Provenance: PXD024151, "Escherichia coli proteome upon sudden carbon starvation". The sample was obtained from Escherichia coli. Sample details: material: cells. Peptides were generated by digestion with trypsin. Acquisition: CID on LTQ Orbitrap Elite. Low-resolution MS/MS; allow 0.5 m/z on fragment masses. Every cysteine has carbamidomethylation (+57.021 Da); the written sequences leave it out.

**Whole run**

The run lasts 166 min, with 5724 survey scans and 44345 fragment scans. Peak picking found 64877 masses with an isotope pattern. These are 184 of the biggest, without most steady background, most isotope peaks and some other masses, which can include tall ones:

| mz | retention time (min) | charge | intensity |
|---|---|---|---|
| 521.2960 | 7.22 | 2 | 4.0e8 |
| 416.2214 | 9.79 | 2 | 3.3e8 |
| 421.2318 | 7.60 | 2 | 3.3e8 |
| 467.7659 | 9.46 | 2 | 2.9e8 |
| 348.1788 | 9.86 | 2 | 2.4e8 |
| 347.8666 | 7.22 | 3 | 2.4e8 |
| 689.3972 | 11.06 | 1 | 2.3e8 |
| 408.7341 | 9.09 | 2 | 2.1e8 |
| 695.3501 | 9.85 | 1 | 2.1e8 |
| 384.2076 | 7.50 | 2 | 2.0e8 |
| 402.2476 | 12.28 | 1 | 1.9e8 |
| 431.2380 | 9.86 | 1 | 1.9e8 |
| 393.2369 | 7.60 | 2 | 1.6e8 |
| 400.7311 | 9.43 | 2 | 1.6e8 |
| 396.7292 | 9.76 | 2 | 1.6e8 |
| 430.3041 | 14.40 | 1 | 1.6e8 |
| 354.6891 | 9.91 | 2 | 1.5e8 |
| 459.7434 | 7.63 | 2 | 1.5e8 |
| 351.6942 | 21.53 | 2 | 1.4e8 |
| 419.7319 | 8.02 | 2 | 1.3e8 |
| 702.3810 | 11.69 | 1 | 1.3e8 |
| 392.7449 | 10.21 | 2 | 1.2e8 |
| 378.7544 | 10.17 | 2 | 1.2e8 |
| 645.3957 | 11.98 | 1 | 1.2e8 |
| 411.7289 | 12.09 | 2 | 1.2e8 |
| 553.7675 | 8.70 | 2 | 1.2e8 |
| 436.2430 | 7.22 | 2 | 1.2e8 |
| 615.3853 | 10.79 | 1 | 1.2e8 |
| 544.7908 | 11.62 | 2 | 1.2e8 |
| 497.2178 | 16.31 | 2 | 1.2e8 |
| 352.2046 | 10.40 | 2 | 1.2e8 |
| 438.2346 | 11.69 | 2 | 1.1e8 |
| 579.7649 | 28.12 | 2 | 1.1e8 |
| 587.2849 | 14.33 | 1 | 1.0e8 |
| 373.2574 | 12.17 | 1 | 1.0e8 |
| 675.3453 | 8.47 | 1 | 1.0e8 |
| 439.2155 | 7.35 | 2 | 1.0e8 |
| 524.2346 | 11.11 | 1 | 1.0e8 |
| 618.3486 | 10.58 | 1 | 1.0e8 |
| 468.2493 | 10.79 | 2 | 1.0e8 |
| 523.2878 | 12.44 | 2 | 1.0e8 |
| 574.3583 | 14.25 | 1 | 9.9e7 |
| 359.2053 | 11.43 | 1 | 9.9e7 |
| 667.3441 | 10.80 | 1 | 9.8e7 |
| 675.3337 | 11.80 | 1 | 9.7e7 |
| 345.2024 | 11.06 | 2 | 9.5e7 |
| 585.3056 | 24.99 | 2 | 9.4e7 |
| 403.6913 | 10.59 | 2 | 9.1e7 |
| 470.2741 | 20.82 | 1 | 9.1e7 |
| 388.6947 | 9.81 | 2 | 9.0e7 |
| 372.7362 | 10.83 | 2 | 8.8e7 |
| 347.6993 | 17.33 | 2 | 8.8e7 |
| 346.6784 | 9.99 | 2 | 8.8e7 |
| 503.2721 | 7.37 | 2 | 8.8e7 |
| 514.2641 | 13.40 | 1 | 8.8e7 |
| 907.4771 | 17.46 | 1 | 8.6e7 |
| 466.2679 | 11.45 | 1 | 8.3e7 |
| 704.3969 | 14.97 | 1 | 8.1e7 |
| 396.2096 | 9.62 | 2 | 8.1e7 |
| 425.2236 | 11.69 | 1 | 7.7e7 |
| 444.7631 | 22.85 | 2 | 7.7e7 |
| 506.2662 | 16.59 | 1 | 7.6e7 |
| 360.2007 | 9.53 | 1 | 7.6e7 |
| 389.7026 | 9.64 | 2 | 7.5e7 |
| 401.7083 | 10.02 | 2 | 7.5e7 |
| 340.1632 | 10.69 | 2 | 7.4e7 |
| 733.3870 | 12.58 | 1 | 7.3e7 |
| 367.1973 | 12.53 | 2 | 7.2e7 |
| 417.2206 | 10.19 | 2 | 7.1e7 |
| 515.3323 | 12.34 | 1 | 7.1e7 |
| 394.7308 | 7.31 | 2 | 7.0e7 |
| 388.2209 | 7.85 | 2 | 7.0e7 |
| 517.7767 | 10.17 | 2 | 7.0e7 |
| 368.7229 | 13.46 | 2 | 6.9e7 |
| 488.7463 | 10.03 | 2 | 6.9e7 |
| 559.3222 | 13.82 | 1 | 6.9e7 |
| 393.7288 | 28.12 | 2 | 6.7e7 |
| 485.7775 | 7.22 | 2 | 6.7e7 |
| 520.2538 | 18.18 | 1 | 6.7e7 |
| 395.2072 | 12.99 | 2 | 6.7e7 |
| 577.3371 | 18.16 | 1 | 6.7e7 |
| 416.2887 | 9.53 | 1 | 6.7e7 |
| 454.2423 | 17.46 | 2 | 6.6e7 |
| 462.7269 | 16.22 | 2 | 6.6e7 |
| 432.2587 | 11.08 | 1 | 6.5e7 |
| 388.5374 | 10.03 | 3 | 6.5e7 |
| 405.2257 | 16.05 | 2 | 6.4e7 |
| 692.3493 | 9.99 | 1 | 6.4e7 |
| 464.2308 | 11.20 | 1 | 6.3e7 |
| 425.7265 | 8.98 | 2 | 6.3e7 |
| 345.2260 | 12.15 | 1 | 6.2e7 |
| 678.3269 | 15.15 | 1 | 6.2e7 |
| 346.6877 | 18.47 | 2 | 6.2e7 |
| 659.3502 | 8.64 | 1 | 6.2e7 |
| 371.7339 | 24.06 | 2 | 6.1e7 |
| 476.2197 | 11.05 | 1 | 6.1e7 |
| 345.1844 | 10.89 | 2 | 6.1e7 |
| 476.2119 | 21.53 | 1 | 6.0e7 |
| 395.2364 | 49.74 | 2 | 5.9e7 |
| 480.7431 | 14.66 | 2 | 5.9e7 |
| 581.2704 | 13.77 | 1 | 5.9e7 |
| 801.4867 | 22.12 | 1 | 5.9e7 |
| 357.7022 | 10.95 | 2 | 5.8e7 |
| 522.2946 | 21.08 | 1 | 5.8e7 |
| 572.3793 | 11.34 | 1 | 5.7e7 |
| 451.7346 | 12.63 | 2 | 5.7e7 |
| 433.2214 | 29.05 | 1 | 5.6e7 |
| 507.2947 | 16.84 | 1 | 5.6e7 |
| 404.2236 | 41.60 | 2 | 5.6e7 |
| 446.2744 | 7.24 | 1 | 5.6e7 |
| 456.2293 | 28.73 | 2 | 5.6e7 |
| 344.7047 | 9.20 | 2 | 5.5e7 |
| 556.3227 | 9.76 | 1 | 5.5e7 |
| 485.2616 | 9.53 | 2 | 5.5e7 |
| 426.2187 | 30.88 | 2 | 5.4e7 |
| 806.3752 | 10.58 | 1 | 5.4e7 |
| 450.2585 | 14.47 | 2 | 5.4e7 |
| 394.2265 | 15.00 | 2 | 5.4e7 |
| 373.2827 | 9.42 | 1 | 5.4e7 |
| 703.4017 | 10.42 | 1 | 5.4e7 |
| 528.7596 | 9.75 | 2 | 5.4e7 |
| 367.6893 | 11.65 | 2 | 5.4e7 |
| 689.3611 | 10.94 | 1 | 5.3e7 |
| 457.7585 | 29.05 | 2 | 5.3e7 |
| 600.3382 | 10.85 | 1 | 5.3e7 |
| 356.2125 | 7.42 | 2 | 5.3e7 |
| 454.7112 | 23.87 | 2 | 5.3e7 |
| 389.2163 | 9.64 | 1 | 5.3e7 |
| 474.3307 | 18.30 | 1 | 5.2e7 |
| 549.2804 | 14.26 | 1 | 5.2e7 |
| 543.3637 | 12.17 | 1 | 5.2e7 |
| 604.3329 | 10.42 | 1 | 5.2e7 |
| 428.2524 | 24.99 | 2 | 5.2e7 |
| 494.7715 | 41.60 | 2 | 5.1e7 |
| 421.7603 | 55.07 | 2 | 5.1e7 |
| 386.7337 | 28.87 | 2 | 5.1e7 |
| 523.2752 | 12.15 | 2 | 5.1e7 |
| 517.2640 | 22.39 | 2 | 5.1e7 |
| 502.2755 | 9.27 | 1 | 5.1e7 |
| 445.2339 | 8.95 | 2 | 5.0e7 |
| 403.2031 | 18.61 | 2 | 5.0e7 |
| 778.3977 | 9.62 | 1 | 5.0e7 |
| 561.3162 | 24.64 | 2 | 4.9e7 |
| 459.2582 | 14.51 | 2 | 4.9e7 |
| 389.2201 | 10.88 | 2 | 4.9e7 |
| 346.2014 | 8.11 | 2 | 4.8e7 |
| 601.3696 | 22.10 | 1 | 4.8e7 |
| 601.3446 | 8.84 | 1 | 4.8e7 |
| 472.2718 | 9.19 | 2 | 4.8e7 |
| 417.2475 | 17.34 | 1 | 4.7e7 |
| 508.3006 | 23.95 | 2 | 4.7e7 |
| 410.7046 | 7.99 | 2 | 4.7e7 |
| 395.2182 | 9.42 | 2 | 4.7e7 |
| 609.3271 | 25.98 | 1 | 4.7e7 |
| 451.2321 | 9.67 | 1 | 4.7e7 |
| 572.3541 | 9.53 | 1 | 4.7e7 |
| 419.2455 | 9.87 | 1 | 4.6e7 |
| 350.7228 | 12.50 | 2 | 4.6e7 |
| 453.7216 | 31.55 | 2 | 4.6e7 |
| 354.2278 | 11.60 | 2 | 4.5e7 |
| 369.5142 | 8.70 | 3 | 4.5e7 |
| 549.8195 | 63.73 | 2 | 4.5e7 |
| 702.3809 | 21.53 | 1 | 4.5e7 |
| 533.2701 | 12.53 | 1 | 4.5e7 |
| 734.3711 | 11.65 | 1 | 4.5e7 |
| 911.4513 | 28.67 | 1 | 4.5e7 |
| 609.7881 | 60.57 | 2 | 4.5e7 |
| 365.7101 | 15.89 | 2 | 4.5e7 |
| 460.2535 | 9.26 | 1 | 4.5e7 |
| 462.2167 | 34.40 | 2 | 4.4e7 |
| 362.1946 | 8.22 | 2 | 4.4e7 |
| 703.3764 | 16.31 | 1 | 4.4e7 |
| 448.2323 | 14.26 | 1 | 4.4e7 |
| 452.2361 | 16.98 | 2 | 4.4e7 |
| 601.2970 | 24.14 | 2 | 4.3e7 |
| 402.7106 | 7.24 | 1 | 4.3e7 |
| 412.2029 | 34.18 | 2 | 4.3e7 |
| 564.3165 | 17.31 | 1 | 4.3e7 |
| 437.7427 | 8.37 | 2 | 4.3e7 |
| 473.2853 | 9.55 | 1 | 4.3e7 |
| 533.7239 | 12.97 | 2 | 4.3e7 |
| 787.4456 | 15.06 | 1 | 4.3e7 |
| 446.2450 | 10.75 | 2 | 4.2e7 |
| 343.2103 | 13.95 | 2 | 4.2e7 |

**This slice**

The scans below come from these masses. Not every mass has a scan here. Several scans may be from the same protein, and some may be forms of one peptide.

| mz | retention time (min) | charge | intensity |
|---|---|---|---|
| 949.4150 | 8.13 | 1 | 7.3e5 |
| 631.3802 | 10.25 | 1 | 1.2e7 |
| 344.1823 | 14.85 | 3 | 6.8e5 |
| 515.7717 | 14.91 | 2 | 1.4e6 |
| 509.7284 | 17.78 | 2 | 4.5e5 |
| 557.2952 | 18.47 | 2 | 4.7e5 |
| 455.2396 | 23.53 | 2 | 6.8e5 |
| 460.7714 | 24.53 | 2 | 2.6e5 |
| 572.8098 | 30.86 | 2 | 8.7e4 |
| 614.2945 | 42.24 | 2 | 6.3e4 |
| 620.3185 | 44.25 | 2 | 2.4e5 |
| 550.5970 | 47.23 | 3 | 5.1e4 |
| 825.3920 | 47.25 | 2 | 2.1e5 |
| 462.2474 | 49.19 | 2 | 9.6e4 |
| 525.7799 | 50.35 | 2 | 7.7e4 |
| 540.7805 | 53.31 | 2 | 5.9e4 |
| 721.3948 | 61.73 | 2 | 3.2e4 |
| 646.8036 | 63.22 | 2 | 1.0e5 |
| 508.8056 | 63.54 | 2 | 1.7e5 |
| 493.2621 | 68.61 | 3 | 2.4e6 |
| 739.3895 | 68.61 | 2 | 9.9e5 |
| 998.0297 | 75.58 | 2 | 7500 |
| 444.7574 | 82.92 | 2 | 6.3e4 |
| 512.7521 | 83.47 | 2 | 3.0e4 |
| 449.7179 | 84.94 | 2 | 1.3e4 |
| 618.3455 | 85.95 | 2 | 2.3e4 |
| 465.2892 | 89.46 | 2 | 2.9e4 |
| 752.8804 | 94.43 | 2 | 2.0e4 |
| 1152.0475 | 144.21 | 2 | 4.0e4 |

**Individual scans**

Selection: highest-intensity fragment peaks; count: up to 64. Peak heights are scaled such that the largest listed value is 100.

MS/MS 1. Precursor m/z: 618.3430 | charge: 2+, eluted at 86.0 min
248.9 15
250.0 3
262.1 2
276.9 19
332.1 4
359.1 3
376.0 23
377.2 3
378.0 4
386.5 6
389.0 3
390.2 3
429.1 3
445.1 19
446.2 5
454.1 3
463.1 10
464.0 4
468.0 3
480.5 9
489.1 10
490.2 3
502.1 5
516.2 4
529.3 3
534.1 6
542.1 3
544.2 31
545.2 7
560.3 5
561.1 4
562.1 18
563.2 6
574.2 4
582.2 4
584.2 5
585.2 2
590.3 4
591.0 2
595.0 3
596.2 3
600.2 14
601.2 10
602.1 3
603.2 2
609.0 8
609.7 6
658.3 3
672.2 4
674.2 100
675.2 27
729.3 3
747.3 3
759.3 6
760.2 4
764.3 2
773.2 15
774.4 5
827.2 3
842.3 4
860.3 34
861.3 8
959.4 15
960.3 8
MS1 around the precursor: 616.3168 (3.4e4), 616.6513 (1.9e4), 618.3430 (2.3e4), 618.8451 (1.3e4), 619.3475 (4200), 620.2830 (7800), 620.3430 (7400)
Best candidate: YLVSVGGALNSR, firm
Assignments:
m/z 674.2: y7
m/z 860.3: y9
m/z 544.2: b5-18
m/z 675.2: y7 isotope
m/z 376.0: y3 or b3
m/z 445.1: b4-18
m/z 276.9: b2
m/z 562.1: b5
m/z 959.4: y10
m/z 773.2: y8
m/z 248.9: a2
m/z 600.2: y6-17
m/z 463.1: b4
m/z 489.1: y4
m/z 960.3: y10 isotope
m/z 609.0: precursor-18(2+)
m/z 861.3: y9 isotope
m/z 563.2: b5 isotope
m/z 534.1: a5
m/z 560.3: y5
m/z 446.2: b4-18 isotope
m/z 464.0: b4 isotope
m/z 658.3: b7-18
m/z 747.3: b8
m/z 542.1: y5-18
m/z 490.2: y4 isotope
m/z 729.3: b8-18
m/z 262.1: y2

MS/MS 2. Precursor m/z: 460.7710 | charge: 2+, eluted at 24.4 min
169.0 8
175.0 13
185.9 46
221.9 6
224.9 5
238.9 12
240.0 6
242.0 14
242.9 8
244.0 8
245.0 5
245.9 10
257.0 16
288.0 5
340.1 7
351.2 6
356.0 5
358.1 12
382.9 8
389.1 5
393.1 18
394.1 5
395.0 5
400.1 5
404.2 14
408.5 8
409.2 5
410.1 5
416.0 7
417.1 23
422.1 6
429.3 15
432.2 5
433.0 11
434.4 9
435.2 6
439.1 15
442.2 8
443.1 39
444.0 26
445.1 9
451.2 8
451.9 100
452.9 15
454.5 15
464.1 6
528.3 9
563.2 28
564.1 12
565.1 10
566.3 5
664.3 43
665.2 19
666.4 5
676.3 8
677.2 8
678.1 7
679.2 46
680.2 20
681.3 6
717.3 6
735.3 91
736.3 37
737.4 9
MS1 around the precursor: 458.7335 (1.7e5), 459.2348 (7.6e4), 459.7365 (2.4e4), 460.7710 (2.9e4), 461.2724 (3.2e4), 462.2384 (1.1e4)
Best candidate: GKATVAFAR, firm
Assignments:
m/z 451.9: precursor-18(2+)
m/z 735.3: y7
m/z 185.9: b2
m/z 664.3: y6
m/z 736.3: y7 isotope
m/z 563.2: y5
m/z 665.2: y6 isotope
m/z 393.1: y3
m/z 257.0: b3
m/z 439.1: b5-18
m/z 175.0: y1
m/z 564.1: y5 isotope
m/z 238.9: b3-18
m/z 358.1: b4
m/z 245.9: y2
m/z 528.3: b6
m/z 169.0: b2-17
m/z 340.1: b4-18
m/z 717.3: y7-18
m/z 464.1: y4
m/z 394.1: y3 isotope
m/z 432.2: y8(2+)

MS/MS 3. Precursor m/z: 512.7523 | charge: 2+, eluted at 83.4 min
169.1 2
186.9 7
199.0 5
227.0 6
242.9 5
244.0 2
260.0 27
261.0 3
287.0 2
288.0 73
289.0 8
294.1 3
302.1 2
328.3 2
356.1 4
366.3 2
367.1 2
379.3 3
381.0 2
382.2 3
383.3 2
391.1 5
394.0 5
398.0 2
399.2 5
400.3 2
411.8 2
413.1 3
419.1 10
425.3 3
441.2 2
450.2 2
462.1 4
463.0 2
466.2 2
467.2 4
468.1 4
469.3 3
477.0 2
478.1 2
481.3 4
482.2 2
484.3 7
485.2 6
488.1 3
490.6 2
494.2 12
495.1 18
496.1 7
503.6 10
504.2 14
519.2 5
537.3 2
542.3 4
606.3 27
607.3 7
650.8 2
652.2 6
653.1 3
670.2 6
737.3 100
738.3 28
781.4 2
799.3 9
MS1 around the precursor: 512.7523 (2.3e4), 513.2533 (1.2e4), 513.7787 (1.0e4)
Best candidate: TWMSPQFK, firm
Assignments:
m/z 737.3: y6
m/z 288.0: b2
m/z 738.3: y6 isotope
m/z 260.0: a2
m/z 606.3: y5
m/z 419.1: b3
m/z 503.6: precursor-18(2+)
m/z 607.3: y5 isotope
m/z 519.2: y4
m/z 391.1: a3
m/z 294.1: y2
m/z 488.1: b4-18

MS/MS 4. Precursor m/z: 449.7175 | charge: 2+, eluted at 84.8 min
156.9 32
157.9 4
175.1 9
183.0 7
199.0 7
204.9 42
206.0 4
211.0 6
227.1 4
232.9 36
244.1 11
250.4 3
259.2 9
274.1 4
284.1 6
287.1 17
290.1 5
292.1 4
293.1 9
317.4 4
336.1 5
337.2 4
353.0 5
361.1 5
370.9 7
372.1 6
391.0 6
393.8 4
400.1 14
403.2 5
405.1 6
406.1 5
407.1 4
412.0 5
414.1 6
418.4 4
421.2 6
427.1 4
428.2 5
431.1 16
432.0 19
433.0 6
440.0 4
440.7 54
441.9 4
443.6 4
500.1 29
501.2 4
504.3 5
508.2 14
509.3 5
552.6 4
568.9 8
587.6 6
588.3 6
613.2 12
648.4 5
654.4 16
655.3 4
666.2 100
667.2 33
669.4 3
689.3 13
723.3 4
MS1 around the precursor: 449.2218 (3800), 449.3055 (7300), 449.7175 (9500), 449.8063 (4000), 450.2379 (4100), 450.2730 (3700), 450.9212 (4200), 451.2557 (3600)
Best candidate: TMGTFWR, firm
Assignments:
m/z 666.2: y5
m/z 440.7: precursor-18(2+)
m/z 204.9: a2
m/z 232.9: b2
m/z 667.2: y5 isotope
m/z 508.2: y3
m/z 175.1: y1
m/z 391.0: b4
m/z 361.1: y2
m/z 290.1: b3
m/z 509.3: y3 isotope

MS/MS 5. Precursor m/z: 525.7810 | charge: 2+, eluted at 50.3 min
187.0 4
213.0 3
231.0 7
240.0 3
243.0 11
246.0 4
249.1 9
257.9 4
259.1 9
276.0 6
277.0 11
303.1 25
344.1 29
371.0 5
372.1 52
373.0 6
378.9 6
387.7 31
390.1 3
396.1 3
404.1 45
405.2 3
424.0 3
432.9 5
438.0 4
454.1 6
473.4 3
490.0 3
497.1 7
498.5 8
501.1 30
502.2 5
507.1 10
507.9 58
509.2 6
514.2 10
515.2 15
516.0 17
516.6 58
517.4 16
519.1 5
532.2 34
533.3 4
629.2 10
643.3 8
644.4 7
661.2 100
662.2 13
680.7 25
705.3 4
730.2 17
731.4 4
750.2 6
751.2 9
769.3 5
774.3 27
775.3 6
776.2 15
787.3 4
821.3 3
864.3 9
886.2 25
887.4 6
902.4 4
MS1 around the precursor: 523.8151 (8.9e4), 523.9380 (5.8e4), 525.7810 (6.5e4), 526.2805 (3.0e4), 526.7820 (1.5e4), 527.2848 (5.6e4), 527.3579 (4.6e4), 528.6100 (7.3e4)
Best candidate: EFIEQTGVK, firm
Assignments:
m/z 661.2: y6
m/z 516.6: precursor-18(2+)
m/z 372.1: b3-18
m/z 404.1: y4
m/z 532.2: y5
m/z 387.7: y7(2+)
m/z 501.1: b4-18
m/z 774.3: y7
m/z 303.1: y3
m/z 730.2: b6-18
m/z 515.2: y5-17
m/z 662.2: y6 isotope
m/z 277.0: b2
m/z 629.2: b5-18
m/z 514.2: y5-18
m/z 259.1: b2-18
m/z 249.1: a2
m/z 643.3: y6-18
m/z 775.3: y7 isotope
m/z 373.0: b3-18 isotope
m/z 519.1: b4
m/z 502.2: b4-18 isotope
m/z 533.3: y5 isotope
m/z 731.4: b6-18 isotope
m/z 787.3: b7-18
m/z 246.0: y2
m/z 390.1: b3
m/z 405.2: y4 isotope

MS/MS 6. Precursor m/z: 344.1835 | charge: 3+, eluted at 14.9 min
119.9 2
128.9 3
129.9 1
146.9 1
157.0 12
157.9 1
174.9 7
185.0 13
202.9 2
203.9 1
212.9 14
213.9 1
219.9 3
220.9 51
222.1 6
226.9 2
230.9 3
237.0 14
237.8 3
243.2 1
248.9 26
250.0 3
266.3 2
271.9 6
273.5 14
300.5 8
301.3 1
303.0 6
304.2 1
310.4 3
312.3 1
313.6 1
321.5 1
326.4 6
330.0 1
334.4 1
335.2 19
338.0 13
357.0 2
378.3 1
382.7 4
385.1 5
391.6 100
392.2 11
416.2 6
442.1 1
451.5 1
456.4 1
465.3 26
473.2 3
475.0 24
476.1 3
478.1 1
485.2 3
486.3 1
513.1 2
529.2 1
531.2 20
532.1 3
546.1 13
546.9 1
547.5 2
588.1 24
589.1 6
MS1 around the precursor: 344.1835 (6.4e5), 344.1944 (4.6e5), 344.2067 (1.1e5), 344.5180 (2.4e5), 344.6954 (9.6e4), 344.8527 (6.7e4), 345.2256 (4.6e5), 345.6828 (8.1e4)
Best candidate: TFVHPTSNK, firm
Assignments:
m/z 391.6: y7(2+)
m/z 220.9: a2
m/z 465.3: y8(2+)
m/z 248.9: b2
m/z 273.5: y5(2+)
m/z 546.1: y5
m/z 485.2: b4
m/z 486.3: b4 isotope

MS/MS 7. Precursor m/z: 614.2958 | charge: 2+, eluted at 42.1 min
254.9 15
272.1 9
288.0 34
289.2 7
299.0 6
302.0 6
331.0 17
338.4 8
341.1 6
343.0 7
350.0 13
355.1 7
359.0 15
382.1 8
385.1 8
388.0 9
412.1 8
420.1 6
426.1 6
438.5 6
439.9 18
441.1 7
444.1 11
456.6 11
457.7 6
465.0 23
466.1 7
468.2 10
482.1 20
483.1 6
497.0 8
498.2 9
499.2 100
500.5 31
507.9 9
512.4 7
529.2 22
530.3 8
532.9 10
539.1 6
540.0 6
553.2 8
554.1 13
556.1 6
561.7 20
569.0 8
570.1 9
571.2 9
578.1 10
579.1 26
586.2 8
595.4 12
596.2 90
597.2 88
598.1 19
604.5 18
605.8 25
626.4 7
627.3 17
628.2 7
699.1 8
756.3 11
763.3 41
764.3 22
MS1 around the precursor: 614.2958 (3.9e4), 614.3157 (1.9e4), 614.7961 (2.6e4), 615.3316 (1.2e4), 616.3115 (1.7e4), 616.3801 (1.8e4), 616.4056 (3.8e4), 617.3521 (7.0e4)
Best candidate: YGEDPHGLSPR, firm
Assignments:
m/z 763.3: y7
m/z 465.0: b4
m/z 529.2: y5
m/z 764.3: y7 isotope
m/z 359.0: y3
m/z 350.0: b3
m/z 756.3: b7
m/z 272.1: y2
m/z 382.1: y7(2+)
m/z 699.1: b6
m/z 530.3: y5 isotope
m/z 466.1: b4 isotope
m/z 341.1: y3-18

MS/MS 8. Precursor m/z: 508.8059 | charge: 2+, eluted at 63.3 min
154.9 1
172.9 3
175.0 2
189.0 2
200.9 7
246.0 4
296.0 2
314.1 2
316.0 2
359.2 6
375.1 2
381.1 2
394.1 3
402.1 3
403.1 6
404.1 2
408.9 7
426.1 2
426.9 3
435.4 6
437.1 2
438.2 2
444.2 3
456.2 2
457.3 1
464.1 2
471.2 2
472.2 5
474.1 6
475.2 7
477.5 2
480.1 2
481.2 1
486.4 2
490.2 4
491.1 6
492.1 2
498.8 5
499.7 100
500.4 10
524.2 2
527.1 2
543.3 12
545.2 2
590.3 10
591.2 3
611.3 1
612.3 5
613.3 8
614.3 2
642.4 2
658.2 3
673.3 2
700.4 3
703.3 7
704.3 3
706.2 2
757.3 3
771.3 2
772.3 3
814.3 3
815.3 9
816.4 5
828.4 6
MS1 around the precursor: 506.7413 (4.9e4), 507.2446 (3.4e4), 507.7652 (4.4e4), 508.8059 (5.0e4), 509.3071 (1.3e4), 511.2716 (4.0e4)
Best candidate: EALLDSLKK, firm
Assignments:
m/z 499.7: precursor-18(2+)
m/z 590.3: y5
m/z 200.9: b2
m/z 703.3: y6
m/z 475.2: y4
m/z 591.2: y5 isotope
m/z 704.3: y6 isotope
m/z 444.2: y8(2+)
m/z 172.9: a2
m/z 296.0: b3-18
m/z 314.1: b3

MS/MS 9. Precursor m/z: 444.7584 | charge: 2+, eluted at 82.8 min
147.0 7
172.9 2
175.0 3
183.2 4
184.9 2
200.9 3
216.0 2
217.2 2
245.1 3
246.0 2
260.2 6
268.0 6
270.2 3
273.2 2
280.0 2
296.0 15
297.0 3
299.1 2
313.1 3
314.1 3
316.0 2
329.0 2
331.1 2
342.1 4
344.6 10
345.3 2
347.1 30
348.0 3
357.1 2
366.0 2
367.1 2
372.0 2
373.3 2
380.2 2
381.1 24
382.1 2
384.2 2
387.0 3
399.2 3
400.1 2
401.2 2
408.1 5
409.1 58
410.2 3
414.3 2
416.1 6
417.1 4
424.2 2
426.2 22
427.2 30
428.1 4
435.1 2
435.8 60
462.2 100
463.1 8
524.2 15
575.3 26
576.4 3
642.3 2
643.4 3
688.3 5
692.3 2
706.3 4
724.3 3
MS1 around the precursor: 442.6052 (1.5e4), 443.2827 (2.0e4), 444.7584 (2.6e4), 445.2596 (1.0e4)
Against scan 8, the neutral mass is about 128.10 Da lighter. Shared peaks include that scan's b2 and b3. Moved by the same mass: scan 8's y4 to 347.1 (y3 here), y5 to 462.2 (y4 here), y6 to 575.3 (y5 here).
Best candidate: EALLDSLK, firm
Assignments:
m/z 462.2: y4
m/z 435.8: precursor-18(2+)
m/z 409.1: b4-18
m/z 427.2: b4
m/z 347.1: y3
m/z 575.3: y5
m/z 524.2: b5-18
m/z 296.0: b3-18
m/z 344.6: y6(2+)
m/z 463.1: y4 isotope
m/z 147.0: y1
m/z 260.2: y2
m/z 688.3: y6
m/z 428.1: b4 isotope
m/z 314.1: b3
m/z 724.3: b7-18
m/z 410.2: b4-18 isotope
m/z 399.2: a4
m/z 576.4: y5 isotope
m/z 200.9: b2
m/z 172.9: a2

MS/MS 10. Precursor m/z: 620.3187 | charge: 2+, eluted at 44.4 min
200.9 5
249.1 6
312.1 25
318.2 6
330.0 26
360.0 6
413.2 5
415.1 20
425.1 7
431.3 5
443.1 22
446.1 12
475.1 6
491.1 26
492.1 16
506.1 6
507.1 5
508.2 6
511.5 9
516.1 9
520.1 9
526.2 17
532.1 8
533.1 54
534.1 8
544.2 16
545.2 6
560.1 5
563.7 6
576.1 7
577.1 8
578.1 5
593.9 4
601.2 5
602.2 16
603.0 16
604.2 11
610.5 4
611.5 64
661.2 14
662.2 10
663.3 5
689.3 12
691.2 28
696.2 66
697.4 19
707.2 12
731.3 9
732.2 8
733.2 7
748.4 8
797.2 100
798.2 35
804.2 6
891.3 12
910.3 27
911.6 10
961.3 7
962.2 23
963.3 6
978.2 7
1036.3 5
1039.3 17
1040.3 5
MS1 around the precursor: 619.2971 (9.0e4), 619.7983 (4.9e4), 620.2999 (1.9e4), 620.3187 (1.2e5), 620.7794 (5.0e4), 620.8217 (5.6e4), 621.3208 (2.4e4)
Best candidate: LSEITYSQNGK, firm
Assignments:
m/z 797.2: y7
m/z 696.2: y6
m/z 611.5: precursor-18(2+)
m/z 533.1: y5
m/z 798.2: y7 isotope
m/z 910.3: y8
m/z 330.0: b3
m/z 312.1: b3-18
m/z 443.1: b4
m/z 415.1: a4
m/z 697.4: y6 isotope
m/z 526.2: b5-18
m/z 1039.3: y9
m/z 544.2: b5
m/z 707.2: b6
m/z 689.3: b6-18
m/z 446.1: y4
m/z 516.1: y5-17 or a5
m/z 520.1: y9(2+)
m/z 534.1: y5 isotope
m/z 425.1: b4-18
m/z 563.7: y10(2+)
m/z 545.2: b5 isotope
m/z 1036.3: b9
m/z 1040.3: y9 isotope
m/z 200.9: b2

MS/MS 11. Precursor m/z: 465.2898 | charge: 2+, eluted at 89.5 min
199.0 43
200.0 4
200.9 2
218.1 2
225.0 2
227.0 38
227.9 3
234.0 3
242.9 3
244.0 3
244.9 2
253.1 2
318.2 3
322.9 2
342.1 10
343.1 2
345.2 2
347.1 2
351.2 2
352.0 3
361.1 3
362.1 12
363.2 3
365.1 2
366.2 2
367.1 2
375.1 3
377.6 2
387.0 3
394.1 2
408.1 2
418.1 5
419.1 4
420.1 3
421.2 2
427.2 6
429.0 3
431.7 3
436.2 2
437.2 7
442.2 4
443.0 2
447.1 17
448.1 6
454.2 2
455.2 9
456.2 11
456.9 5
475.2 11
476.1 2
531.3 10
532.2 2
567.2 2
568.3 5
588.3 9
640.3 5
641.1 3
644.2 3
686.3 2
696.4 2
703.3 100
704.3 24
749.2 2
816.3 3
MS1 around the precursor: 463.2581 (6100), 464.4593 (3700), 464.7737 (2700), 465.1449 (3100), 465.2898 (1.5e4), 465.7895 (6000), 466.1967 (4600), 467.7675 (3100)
Best candidate: LIDLLQSK, firm
Assignments:
m/z 703.3: y6
m/z 199.0: a2
m/z 227.0: b2
m/z 704.3: y6 isotope
m/z 362.1: y3
m/z 475.2: y4
m/z 456.2: precursor-18(2+)
m/z 342.1: b3
m/z 455.2: b4
m/z 588.3: y5
m/z 437.2: b4-18
m/z 427.2: a4
m/z 568.3: b5
m/z 363.2: y3 isotope
m/z 234.0: y2
m/z 696.4: b6
m/z 476.1: y4 isotope

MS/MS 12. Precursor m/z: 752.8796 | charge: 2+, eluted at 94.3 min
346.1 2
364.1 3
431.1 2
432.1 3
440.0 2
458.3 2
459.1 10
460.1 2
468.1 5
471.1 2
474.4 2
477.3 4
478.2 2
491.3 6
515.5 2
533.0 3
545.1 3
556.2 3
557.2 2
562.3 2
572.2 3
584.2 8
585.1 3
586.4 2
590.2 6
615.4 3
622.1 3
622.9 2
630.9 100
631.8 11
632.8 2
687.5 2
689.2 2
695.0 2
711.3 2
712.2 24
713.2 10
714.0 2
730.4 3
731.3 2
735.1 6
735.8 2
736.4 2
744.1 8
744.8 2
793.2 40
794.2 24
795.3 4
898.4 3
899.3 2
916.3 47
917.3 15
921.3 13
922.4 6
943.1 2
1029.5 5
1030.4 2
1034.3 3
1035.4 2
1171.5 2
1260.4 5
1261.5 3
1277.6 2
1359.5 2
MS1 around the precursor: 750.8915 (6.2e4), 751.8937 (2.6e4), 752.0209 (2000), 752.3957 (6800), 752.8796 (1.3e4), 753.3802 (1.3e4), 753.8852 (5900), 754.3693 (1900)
Best candidate: MLPELQPYTQER, firm
Assignments:
m/z 630.9: y10(2+)
m/z 793.2: y6
m/z 712.2: b6
m/z 794.2: y6 isotope
m/z 921.3: y7
m/z 713.2: b6 isotope
m/z 584.2: b5
m/z 922.4: y7 isotope
m/z 1260.4: y10
m/z 432.1: y3
m/z 585.1: b5 isotope
m/z 533.0: y4
m/z 556.2: a5
m/z 1034.3: y8
m/z 1261.5: y10 isotope
m/z 471.1: b4
m/z 1035.4: y8 isotope

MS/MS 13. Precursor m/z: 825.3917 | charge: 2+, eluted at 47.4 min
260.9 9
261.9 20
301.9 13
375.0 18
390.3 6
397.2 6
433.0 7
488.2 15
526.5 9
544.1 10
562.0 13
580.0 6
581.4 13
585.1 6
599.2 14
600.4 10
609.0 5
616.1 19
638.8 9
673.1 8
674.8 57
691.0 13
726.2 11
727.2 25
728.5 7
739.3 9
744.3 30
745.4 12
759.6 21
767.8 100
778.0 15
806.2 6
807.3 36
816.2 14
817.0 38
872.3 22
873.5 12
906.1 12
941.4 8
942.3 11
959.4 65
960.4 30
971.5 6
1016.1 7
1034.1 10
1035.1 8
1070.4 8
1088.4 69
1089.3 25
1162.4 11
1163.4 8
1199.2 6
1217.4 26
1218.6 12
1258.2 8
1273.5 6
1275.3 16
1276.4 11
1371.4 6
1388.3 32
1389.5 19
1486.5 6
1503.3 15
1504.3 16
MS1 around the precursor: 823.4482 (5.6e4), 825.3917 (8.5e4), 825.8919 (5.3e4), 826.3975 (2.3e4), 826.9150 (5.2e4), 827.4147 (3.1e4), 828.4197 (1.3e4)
Best candidate: DGEMEESKQQLIDK, firm
Assignments:
m/z 767.8: y13(2+)
m/z 1088.4: y9
m/z 959.4: y8
m/z 674.8: y11(2+)
m/z 817.0: precursor-17(2+)
m/z 1388.3: b12
m/z 744.3: y6
m/z 960.4: y8 isotope
m/z 1217.4: y10
m/z 727.2: y6-17
m/z 1089.3: y9 isotope
m/z 872.3: y7
m/z 261.9: y2
m/z 616.1: y5
m/z 375.0: y3
m/z 1504.3: b13 isotope
m/z 1275.3: b11
m/z 1503.3: b13
m/z 488.2: y4
m/z 778.0: b7
m/z 599.2: y5-17
m/z 816.2: precursor-18(2+)
m/z 301.9: b3
m/z 691.0: b6
m/z 562.0: b5
m/z 906.1: b8
m/z 745.4: y6 isotope
m/z 1218.6: y10 isotope
m/z 726.2: y6-18
m/z 1162.4: b10
m/z 942.3: y8-17
m/z 1276.4: b11 isotope
m/z 1034.1: b9
m/z 739.3: y12(2+)
m/z 1035.1: b9 isotope
m/z 1070.4: y9-18
m/z 1163.4: b10 isotope
m/z 941.4: y8-18
m/z 673.1: b6-18
m/z 1258.2: b11-17
m/z 433.0: b4
m/z 1016.1: b9-18
m/z 1371.4: b12-17
m/z 1486.5: b13-17
m/z 609.0: y10(2+)

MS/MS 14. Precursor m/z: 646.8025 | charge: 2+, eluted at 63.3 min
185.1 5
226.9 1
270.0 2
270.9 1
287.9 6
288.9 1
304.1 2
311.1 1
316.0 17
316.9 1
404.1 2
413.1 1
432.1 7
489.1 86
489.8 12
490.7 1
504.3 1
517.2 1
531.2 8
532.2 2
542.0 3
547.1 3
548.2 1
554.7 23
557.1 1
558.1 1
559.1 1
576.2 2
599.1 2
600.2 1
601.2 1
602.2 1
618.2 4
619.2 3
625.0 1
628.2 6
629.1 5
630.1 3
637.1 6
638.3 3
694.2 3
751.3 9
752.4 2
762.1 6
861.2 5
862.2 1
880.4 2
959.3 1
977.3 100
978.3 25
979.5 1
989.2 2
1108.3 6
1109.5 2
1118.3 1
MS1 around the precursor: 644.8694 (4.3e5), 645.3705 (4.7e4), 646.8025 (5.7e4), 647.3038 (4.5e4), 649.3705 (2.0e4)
Best candidate: (+26)-SAMPEGYVQER, good
Assignments:
m/z 977.3: y8
m/z 489.1: y8(2+)
m/z 978.3: y8 isotope
m/z 554.7: y9(2+)
m/z 316.0: b3
m/z 751.3: y6
m/z 531.2: y4
m/z 432.1: y3
m/z 287.9: a3
m/z 762.1: b7
m/z 1108.3: y9
m/z 185.1: b2
m/z 861.2: b8
m/z 694.2: y5
m/z 542.0: b5
m/z 752.4: y6 isotope
m/z 1109.5: y9 isotope
m/z 599.1: b6
m/z 532.2: y4 isotope

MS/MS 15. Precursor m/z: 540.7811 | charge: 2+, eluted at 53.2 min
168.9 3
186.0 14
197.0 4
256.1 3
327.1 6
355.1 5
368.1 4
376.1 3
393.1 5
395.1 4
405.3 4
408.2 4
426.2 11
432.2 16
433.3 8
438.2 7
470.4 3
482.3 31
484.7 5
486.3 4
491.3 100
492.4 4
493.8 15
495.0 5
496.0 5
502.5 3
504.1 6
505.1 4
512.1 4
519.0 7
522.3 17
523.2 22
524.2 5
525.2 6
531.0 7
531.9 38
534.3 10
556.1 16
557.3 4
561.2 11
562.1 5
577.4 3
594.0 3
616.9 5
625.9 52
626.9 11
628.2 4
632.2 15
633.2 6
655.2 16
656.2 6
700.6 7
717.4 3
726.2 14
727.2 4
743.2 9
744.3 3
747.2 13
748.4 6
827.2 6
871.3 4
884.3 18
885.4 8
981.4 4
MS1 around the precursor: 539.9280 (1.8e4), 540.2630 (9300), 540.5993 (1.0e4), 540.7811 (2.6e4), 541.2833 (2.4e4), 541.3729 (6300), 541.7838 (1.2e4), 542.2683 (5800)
Best candidate: VPGTAVYMSR, firm
Assignments:
m/z 491.3: y9(2+)
m/z 531.9: precursor-18(2+)
m/z 482.3: y9-18(2+)
m/z 884.3: y8
m/z 556.1: y4
m/z 655.2: y5
m/z 726.2: y6
m/z 426.2: b5
m/z 885.4: y8 isotope
m/z 327.1: a4
m/z 827.2: y7
m/z 656.2: y5 isotope
m/z 525.2: b6
m/z 355.1: b4
m/z 393.1: y3
m/z 727.2: y6 isotope
m/z 557.3: y4 isotope
m/z 408.2: b5-18
m/z 981.4: y9
m/z 197.0: b2
m/z 376.1: y3-17

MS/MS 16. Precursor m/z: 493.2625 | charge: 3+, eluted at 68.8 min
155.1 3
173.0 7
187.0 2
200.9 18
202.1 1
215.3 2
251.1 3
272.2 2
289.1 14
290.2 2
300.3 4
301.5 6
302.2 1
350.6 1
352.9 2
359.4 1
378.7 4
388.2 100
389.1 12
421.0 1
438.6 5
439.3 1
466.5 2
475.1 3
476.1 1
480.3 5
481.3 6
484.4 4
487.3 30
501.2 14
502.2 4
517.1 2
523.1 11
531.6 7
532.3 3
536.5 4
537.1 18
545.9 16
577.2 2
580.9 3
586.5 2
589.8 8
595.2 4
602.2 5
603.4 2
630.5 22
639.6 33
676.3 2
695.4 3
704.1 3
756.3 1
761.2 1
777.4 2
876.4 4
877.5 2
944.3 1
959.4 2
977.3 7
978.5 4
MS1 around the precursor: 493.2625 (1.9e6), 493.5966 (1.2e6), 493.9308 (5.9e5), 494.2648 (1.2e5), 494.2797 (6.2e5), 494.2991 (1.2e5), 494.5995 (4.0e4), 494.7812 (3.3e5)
Best candidate: AEVKFEGDTLVNR, firm
Assignments:
m/z 388.2: y3
m/z 639.6: y11(2+)
m/z 487.3: precursor-18(3+)
m/z 630.5: y11-18(2+)
m/z 200.9: b2
m/z 537.1: b10-18(2+) or b10-17(2+)
m/z 545.9: b10(2+)
m/z 289.1: y2
m/z 501.2: y4
m/z 389.1: y3 isotope
m/z 589.8: y10(2+)
m/z 977.3: b9
m/z 173.0: a2
m/z 301.5: y5(2+)
m/z 438.6: b8(2+)
m/z 602.2: y5
m/z 595.2: b11(2+)
m/z 876.4: b8
m/z 978.5: b9 isotope
m/z 502.2: y4 isotope
m/z 251.1: y4(2+)
m/z 959.4: b9-18
m/z 877.5: b8 isotope
m/z 603.4: y5 isotope
m/z 761.2: b7

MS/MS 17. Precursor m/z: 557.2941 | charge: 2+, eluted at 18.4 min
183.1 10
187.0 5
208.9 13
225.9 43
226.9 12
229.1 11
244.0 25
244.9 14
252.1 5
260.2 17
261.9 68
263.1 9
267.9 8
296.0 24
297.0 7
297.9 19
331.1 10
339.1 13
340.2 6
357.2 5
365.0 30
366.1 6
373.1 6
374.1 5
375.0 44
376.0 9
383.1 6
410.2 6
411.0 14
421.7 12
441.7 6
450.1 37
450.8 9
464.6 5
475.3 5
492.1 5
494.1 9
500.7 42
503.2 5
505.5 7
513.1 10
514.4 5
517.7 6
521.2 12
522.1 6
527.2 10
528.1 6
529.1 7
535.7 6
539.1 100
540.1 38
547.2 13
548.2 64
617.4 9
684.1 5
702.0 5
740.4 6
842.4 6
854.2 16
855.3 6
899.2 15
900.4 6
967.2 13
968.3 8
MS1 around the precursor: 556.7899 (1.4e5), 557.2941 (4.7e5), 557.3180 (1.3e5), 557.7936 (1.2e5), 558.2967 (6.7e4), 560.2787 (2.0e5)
Best candidate: none found

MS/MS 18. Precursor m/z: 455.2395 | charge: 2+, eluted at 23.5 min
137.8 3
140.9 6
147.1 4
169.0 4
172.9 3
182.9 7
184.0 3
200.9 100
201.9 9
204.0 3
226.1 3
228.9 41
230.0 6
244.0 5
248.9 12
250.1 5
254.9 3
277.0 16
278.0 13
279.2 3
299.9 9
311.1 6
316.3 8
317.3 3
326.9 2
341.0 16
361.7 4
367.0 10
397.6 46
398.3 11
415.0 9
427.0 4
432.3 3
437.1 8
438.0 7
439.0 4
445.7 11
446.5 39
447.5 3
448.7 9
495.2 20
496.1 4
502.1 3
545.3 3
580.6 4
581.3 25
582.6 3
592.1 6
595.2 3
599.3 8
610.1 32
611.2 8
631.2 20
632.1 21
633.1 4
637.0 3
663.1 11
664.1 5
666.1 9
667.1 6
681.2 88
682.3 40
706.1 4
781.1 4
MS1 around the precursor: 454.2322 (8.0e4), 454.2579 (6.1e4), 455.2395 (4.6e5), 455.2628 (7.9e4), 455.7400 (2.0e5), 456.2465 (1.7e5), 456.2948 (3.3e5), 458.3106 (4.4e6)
Best candidate: DLADKYGK, firm
Assignments:
m/z 200.9: a2
m/z 681.2: y6
m/z 397.6: y7(2+)
m/z 228.9: b2
m/z 682.3: y6 isotope
m/z 446.5: precursor-18(2+)
m/z 610.1: y5
m/z 495.2: y4
m/z 341.0: y6(2+)
m/z 663.1: y6-18
m/z 367.0: y3
m/z 415.0: b4
m/z 299.9: b3
m/z 611.2: y5 isotope
m/z 592.1: y5-18
m/z 496.1: y4 isotope
m/z 147.1: y1
m/z 706.1: b6
m/z 204.0: y2

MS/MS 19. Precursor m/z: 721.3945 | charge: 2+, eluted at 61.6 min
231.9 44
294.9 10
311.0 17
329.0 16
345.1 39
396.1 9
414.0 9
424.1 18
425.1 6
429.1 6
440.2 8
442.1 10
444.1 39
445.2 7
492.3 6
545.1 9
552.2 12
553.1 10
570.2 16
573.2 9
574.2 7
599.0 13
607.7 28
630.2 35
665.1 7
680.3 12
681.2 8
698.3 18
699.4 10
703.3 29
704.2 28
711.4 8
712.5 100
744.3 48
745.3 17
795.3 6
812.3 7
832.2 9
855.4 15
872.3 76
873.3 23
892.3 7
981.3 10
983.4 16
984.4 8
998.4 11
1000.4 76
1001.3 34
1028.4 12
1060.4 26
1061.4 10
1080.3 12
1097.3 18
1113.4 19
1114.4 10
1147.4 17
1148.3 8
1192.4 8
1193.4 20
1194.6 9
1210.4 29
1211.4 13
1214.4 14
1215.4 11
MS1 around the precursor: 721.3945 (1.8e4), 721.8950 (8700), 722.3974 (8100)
Best candidate: LNTLQQNGEVIGR, firm
Assignments:
m/z 712.5: precursor-18(2+)
m/z 872.3: y8
m/z 1000.4: y9
m/z 744.3: y7
m/z 231.9: y2
m/z 345.1: y3
m/z 444.1: y4
m/z 630.2: y6
m/z 1001.3: y9 isotope
m/z 1210.4: b11
m/z 607.7: y11(2+)
m/z 873.3: y8 isotope
m/z 1193.4: b11-17
m/z 1113.4: y10
m/z 1097.3: b10
m/z 698.3: b6
m/z 424.1: b4-18
m/z 311.0: b3-18
m/z 745.3: y7 isotope
m/z 570.2: b5
m/z 329.0: b3
m/z 983.4: y9-17
m/z 1214.4: y11
m/z 1211.4: b11 isotope
m/z 680.3: b6-18
m/z 552.2: b5-18
m/z 1080.3: b10-17
m/z 998.4: b9
m/z 1215.4: y11 isotope
m/z 699.4: b6 isotope
m/z 442.1: b4
m/z 1114.4: y10 isotope
m/z 981.3: b9-17
m/z 573.2: y5
m/z 1192.4: b11-18
m/z 984.4: y9-17 isotope
m/z 445.2: y4 isotope
m/z 812.3: b7
m/z 795.3: b7-17

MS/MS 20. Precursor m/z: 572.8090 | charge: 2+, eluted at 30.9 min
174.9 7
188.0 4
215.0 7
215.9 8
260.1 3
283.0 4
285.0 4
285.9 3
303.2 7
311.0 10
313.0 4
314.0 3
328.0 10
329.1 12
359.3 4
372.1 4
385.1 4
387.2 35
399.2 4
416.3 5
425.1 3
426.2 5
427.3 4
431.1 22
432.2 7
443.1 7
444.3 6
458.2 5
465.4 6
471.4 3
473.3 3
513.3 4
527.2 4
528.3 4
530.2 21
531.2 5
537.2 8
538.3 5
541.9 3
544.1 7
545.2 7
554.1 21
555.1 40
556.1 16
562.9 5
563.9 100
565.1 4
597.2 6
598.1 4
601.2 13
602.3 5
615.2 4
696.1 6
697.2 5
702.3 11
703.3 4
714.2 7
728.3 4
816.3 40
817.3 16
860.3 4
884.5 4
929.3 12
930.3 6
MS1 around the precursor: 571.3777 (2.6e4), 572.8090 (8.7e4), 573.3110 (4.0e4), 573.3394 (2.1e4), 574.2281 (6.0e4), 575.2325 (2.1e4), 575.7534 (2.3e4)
Best candidate: NTINTAVQQR, firm
Assignments:
m/z 563.9: precursor-18(2+)
m/z 816.3: y7
m/z 431.1: y3
m/z 530.2: y4
m/z 817.3: y7 isotope
m/z 601.2: y5
m/z 929.3: y8
m/z 329.1: b3
m/z 702.3: y6
m/z 311.0: b3-18
m/z 215.9: b2
m/z 432.2: y3 isotope
m/z 303.2: y2
m/z 174.9: y1
m/z 714.2: b7
m/z 544.1: b5
m/z 443.1: b4
m/z 930.3: y8 isotope
m/z 597.2: b6-18
m/z 531.2: y4 isotope
m/z 602.3: y5 isotope
m/z 426.2: b4-17
m/z 188.0: a2
m/z 615.2: b6
m/z 703.3: y6 isotope
m/z 425.1: b4-18

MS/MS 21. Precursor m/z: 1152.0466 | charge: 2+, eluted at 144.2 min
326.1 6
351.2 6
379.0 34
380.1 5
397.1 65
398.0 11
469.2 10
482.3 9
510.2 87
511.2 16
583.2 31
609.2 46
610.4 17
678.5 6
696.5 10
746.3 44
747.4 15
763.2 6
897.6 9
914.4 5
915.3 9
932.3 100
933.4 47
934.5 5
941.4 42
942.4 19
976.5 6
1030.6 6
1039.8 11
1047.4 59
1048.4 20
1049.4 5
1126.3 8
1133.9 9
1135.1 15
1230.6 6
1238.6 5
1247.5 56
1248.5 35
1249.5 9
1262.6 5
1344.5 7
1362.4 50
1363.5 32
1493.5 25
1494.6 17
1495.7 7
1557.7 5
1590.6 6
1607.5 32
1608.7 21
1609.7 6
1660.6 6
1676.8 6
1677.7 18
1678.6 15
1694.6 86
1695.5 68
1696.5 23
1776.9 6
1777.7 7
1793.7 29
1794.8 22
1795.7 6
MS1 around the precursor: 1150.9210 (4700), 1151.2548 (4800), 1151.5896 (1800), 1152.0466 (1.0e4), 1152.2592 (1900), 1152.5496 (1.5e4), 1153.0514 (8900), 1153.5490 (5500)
Best candidate: (pyro)-QITALVSNMDSLDWYNGAHGK, firm
Assignments:
m/z 932.3: y8
m/z 510.2: b5
m/z 1694.6: y15
m/z 1695.5: y15 isotope
m/z 397.1: b4
m/z 1047.4: y9
m/z 1247.5: y11
m/z 1362.4: y12
m/z 933.4: y8 isotope
m/z 609.2: b6
m/z 746.3: y7
m/z 941.4: b9
m/z 1248.5: y11 isotope
m/z 379.0: b4-18
m/z 1363.5: y12 isotope
m/z 1607.5: y14
m/z 583.2: y6
m/z 1793.7: y16
m/z 1493.5: y13
m/z 1794.8: y16 isotope
m/z 1048.4: y9 isotope
m/z 942.4: b9 isotope
m/z 1494.6: y13 isotope
m/z 511.2: b5 isotope
m/z 398.0: b4 isotope
m/z 1039.8: y19(2+)
m/z 696.5: b7
m/z 469.2: y5
m/z 897.6: y16(2+)
m/z 482.3: a5
m/z 915.3: y8-17
m/z 1126.3: b11-17
m/z 1344.5: y12-18
m/z 326.1: b3
m/z 678.5: b7-18
m/z 1676.8: y15-18
m/z 1230.6: y11-17
m/z 1590.6: y14-17
m/z 1557.7: b14
m/z 1238.6: b12-18
m/z 914.4: y8-18

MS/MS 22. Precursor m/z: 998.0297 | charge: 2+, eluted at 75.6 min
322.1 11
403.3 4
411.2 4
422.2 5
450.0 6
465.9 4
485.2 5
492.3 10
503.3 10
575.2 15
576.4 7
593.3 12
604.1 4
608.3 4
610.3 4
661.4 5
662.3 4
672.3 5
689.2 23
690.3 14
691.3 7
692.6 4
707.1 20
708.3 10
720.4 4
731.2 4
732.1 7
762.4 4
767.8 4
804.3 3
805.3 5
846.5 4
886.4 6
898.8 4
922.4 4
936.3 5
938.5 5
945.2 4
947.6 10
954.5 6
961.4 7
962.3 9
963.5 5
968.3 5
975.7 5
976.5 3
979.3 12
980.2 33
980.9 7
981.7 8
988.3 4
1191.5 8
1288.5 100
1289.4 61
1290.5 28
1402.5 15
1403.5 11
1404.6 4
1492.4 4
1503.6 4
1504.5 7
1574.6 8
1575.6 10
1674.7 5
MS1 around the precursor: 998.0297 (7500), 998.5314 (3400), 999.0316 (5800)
Best candidate: AHIVATNPPFGSAAGTNITR, firm
Assignments:
m/z 1288.5: y13
m/z 1289.4: y13 isotope
m/z 689.2: b7-18
m/z 707.1: b7
m/z 1402.5: y14
m/z 575.2: b6-18
m/z 593.3: b6
m/z 1403.5: y14 isotope
m/z 322.1: b3
m/z 492.3: b5
m/z 708.3: b7 isotope
m/z 503.3: y4
m/z 947.6: y10
m/z 962.3: y19(2+)
m/z 1191.5: y12
m/z 576.4: b6-18 isotope
m/z 732.1: y7
m/z 485.2: y4-18
m/z 661.4: y6
m/z 604.1: y5
m/z 1503.6: y15
m/z 403.3: b4-18
m/z 804.3: b8

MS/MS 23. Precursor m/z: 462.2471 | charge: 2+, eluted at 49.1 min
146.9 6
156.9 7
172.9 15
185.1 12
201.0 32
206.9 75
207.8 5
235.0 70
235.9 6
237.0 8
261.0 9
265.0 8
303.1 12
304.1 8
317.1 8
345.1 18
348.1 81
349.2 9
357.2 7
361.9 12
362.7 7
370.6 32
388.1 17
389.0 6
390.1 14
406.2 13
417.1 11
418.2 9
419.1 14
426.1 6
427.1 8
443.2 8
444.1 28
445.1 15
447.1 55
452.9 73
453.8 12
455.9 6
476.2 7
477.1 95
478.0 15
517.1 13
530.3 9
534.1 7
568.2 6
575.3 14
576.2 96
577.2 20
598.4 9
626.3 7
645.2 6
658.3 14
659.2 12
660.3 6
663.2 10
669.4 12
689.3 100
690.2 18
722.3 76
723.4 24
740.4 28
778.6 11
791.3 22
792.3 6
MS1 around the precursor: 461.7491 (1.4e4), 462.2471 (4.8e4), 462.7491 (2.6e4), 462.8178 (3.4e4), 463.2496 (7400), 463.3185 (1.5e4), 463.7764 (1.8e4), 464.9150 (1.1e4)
Best candidate: SFLVSEKN, firm
Assignments:
m/z 689.3: y6
m/z 576.2: y5
m/z 477.1: y4
m/z 348.1: b3
m/z 206.9: a2
m/z 452.9: precursor-18(2+)
m/z 235.0: b2
m/z 447.1: b4
m/z 791.3: b7
m/z 577.2: y5 isotope
m/z 690.2: y6 isotope
m/z 345.1: y6(2+)
m/z 478.0: y4 isotope
m/z 390.1: y3
m/z 419.1: a4 or y7(2+)
m/z 663.2: b6
m/z 261.0: y2
m/z 534.1: b5
m/z 792.3: b7 isotope
m/z 645.2: b6-18

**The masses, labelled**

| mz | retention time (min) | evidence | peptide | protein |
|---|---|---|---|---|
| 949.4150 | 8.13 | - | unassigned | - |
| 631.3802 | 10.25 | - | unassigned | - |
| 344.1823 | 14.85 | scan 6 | TFVHPTSNK | hsdM |
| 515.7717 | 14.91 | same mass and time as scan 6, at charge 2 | TFVHPTSNK | hsdM |
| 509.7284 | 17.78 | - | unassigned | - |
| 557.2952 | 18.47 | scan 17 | unassigned | - |
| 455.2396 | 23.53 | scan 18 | DLADKYGK | dkgA |
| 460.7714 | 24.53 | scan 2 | GKATVAFAR | secE |
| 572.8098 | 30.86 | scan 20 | NTINTAVQQR | yhjD |
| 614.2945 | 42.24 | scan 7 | YGEDPHGLSPR | hsdM |
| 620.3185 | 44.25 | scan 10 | LSEITYSQNGK | lolB |
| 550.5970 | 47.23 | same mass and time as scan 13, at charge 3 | DGEMEESKQQLIDK | hisG |
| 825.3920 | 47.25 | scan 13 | DGEMEESKQQLIDK | hisG |
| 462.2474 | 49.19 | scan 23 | SFLVSEKN | apbE |
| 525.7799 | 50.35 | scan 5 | EFIEQTGVK | ttdB |
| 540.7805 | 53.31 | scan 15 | VPGTAVYMSR | kup |
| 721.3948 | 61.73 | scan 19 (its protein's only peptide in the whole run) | LNTLQQNGEVIGR | dgcP (rests on one peptide) |
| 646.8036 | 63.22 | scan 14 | (+26)-SAMPEGYVQER | GFP |
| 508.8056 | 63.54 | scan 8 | EALLDSLKK | dkgA |
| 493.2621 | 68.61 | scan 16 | AEVKFEGDTLVNR | GFP |
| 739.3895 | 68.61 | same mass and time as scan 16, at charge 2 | AEVKFEGDTLVNR | GFP |
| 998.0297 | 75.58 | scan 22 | AHIVATNPPFGSAAGTNITR | hsdM |
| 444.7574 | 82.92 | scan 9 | EALLDSLK | dkgA |
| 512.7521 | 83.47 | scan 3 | TWMSPQFK | apbE |
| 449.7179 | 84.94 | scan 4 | TMGTFWR | apbE |
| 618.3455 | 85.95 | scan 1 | YLVSVGGALNSR | apbE |
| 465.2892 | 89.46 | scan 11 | LIDLLQSK | yahJ |
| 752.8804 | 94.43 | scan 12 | MLPELQPYTQER | yahJ |
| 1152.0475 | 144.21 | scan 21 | (pyro)-QITALVSNMDSLDWYNGAHGK | hsdM |

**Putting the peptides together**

- Scans 1, 3, 4 and 23: 4 peptides of FAD:protein FMN transferase (apbE, P0AB86). These scans cover residues 41-47, 207-218 and 336-351 of its 351 residues.
- Scans 6, 7, 21 and 22: 4 peptides of Type I restriction enzyme EcoKI methylase subunit (hsdM, P08957). These scans cover residues 102-122, 260-288 and 405-415 of its 529 residues.
- Scans 8, 9 and 18: 3 peptides of Methylglyoxal reductase DkgA (dkgA, Q46857). These scans cover residues 87-95 and 204-211 of its 275 residues.
- Scans 11 and 12: 2 peptides of Uncharacterized protein YahJ (yahJ, P77554). These scans cover residues 154-165 and 169-176 of its 460 residues.
- Scans 14 and 16: 2 peptides of Green fluorescent protein (GFP, P42212, Aequorea victoria). These scans cover residues 86-96 and 110-122 of its 238 residues.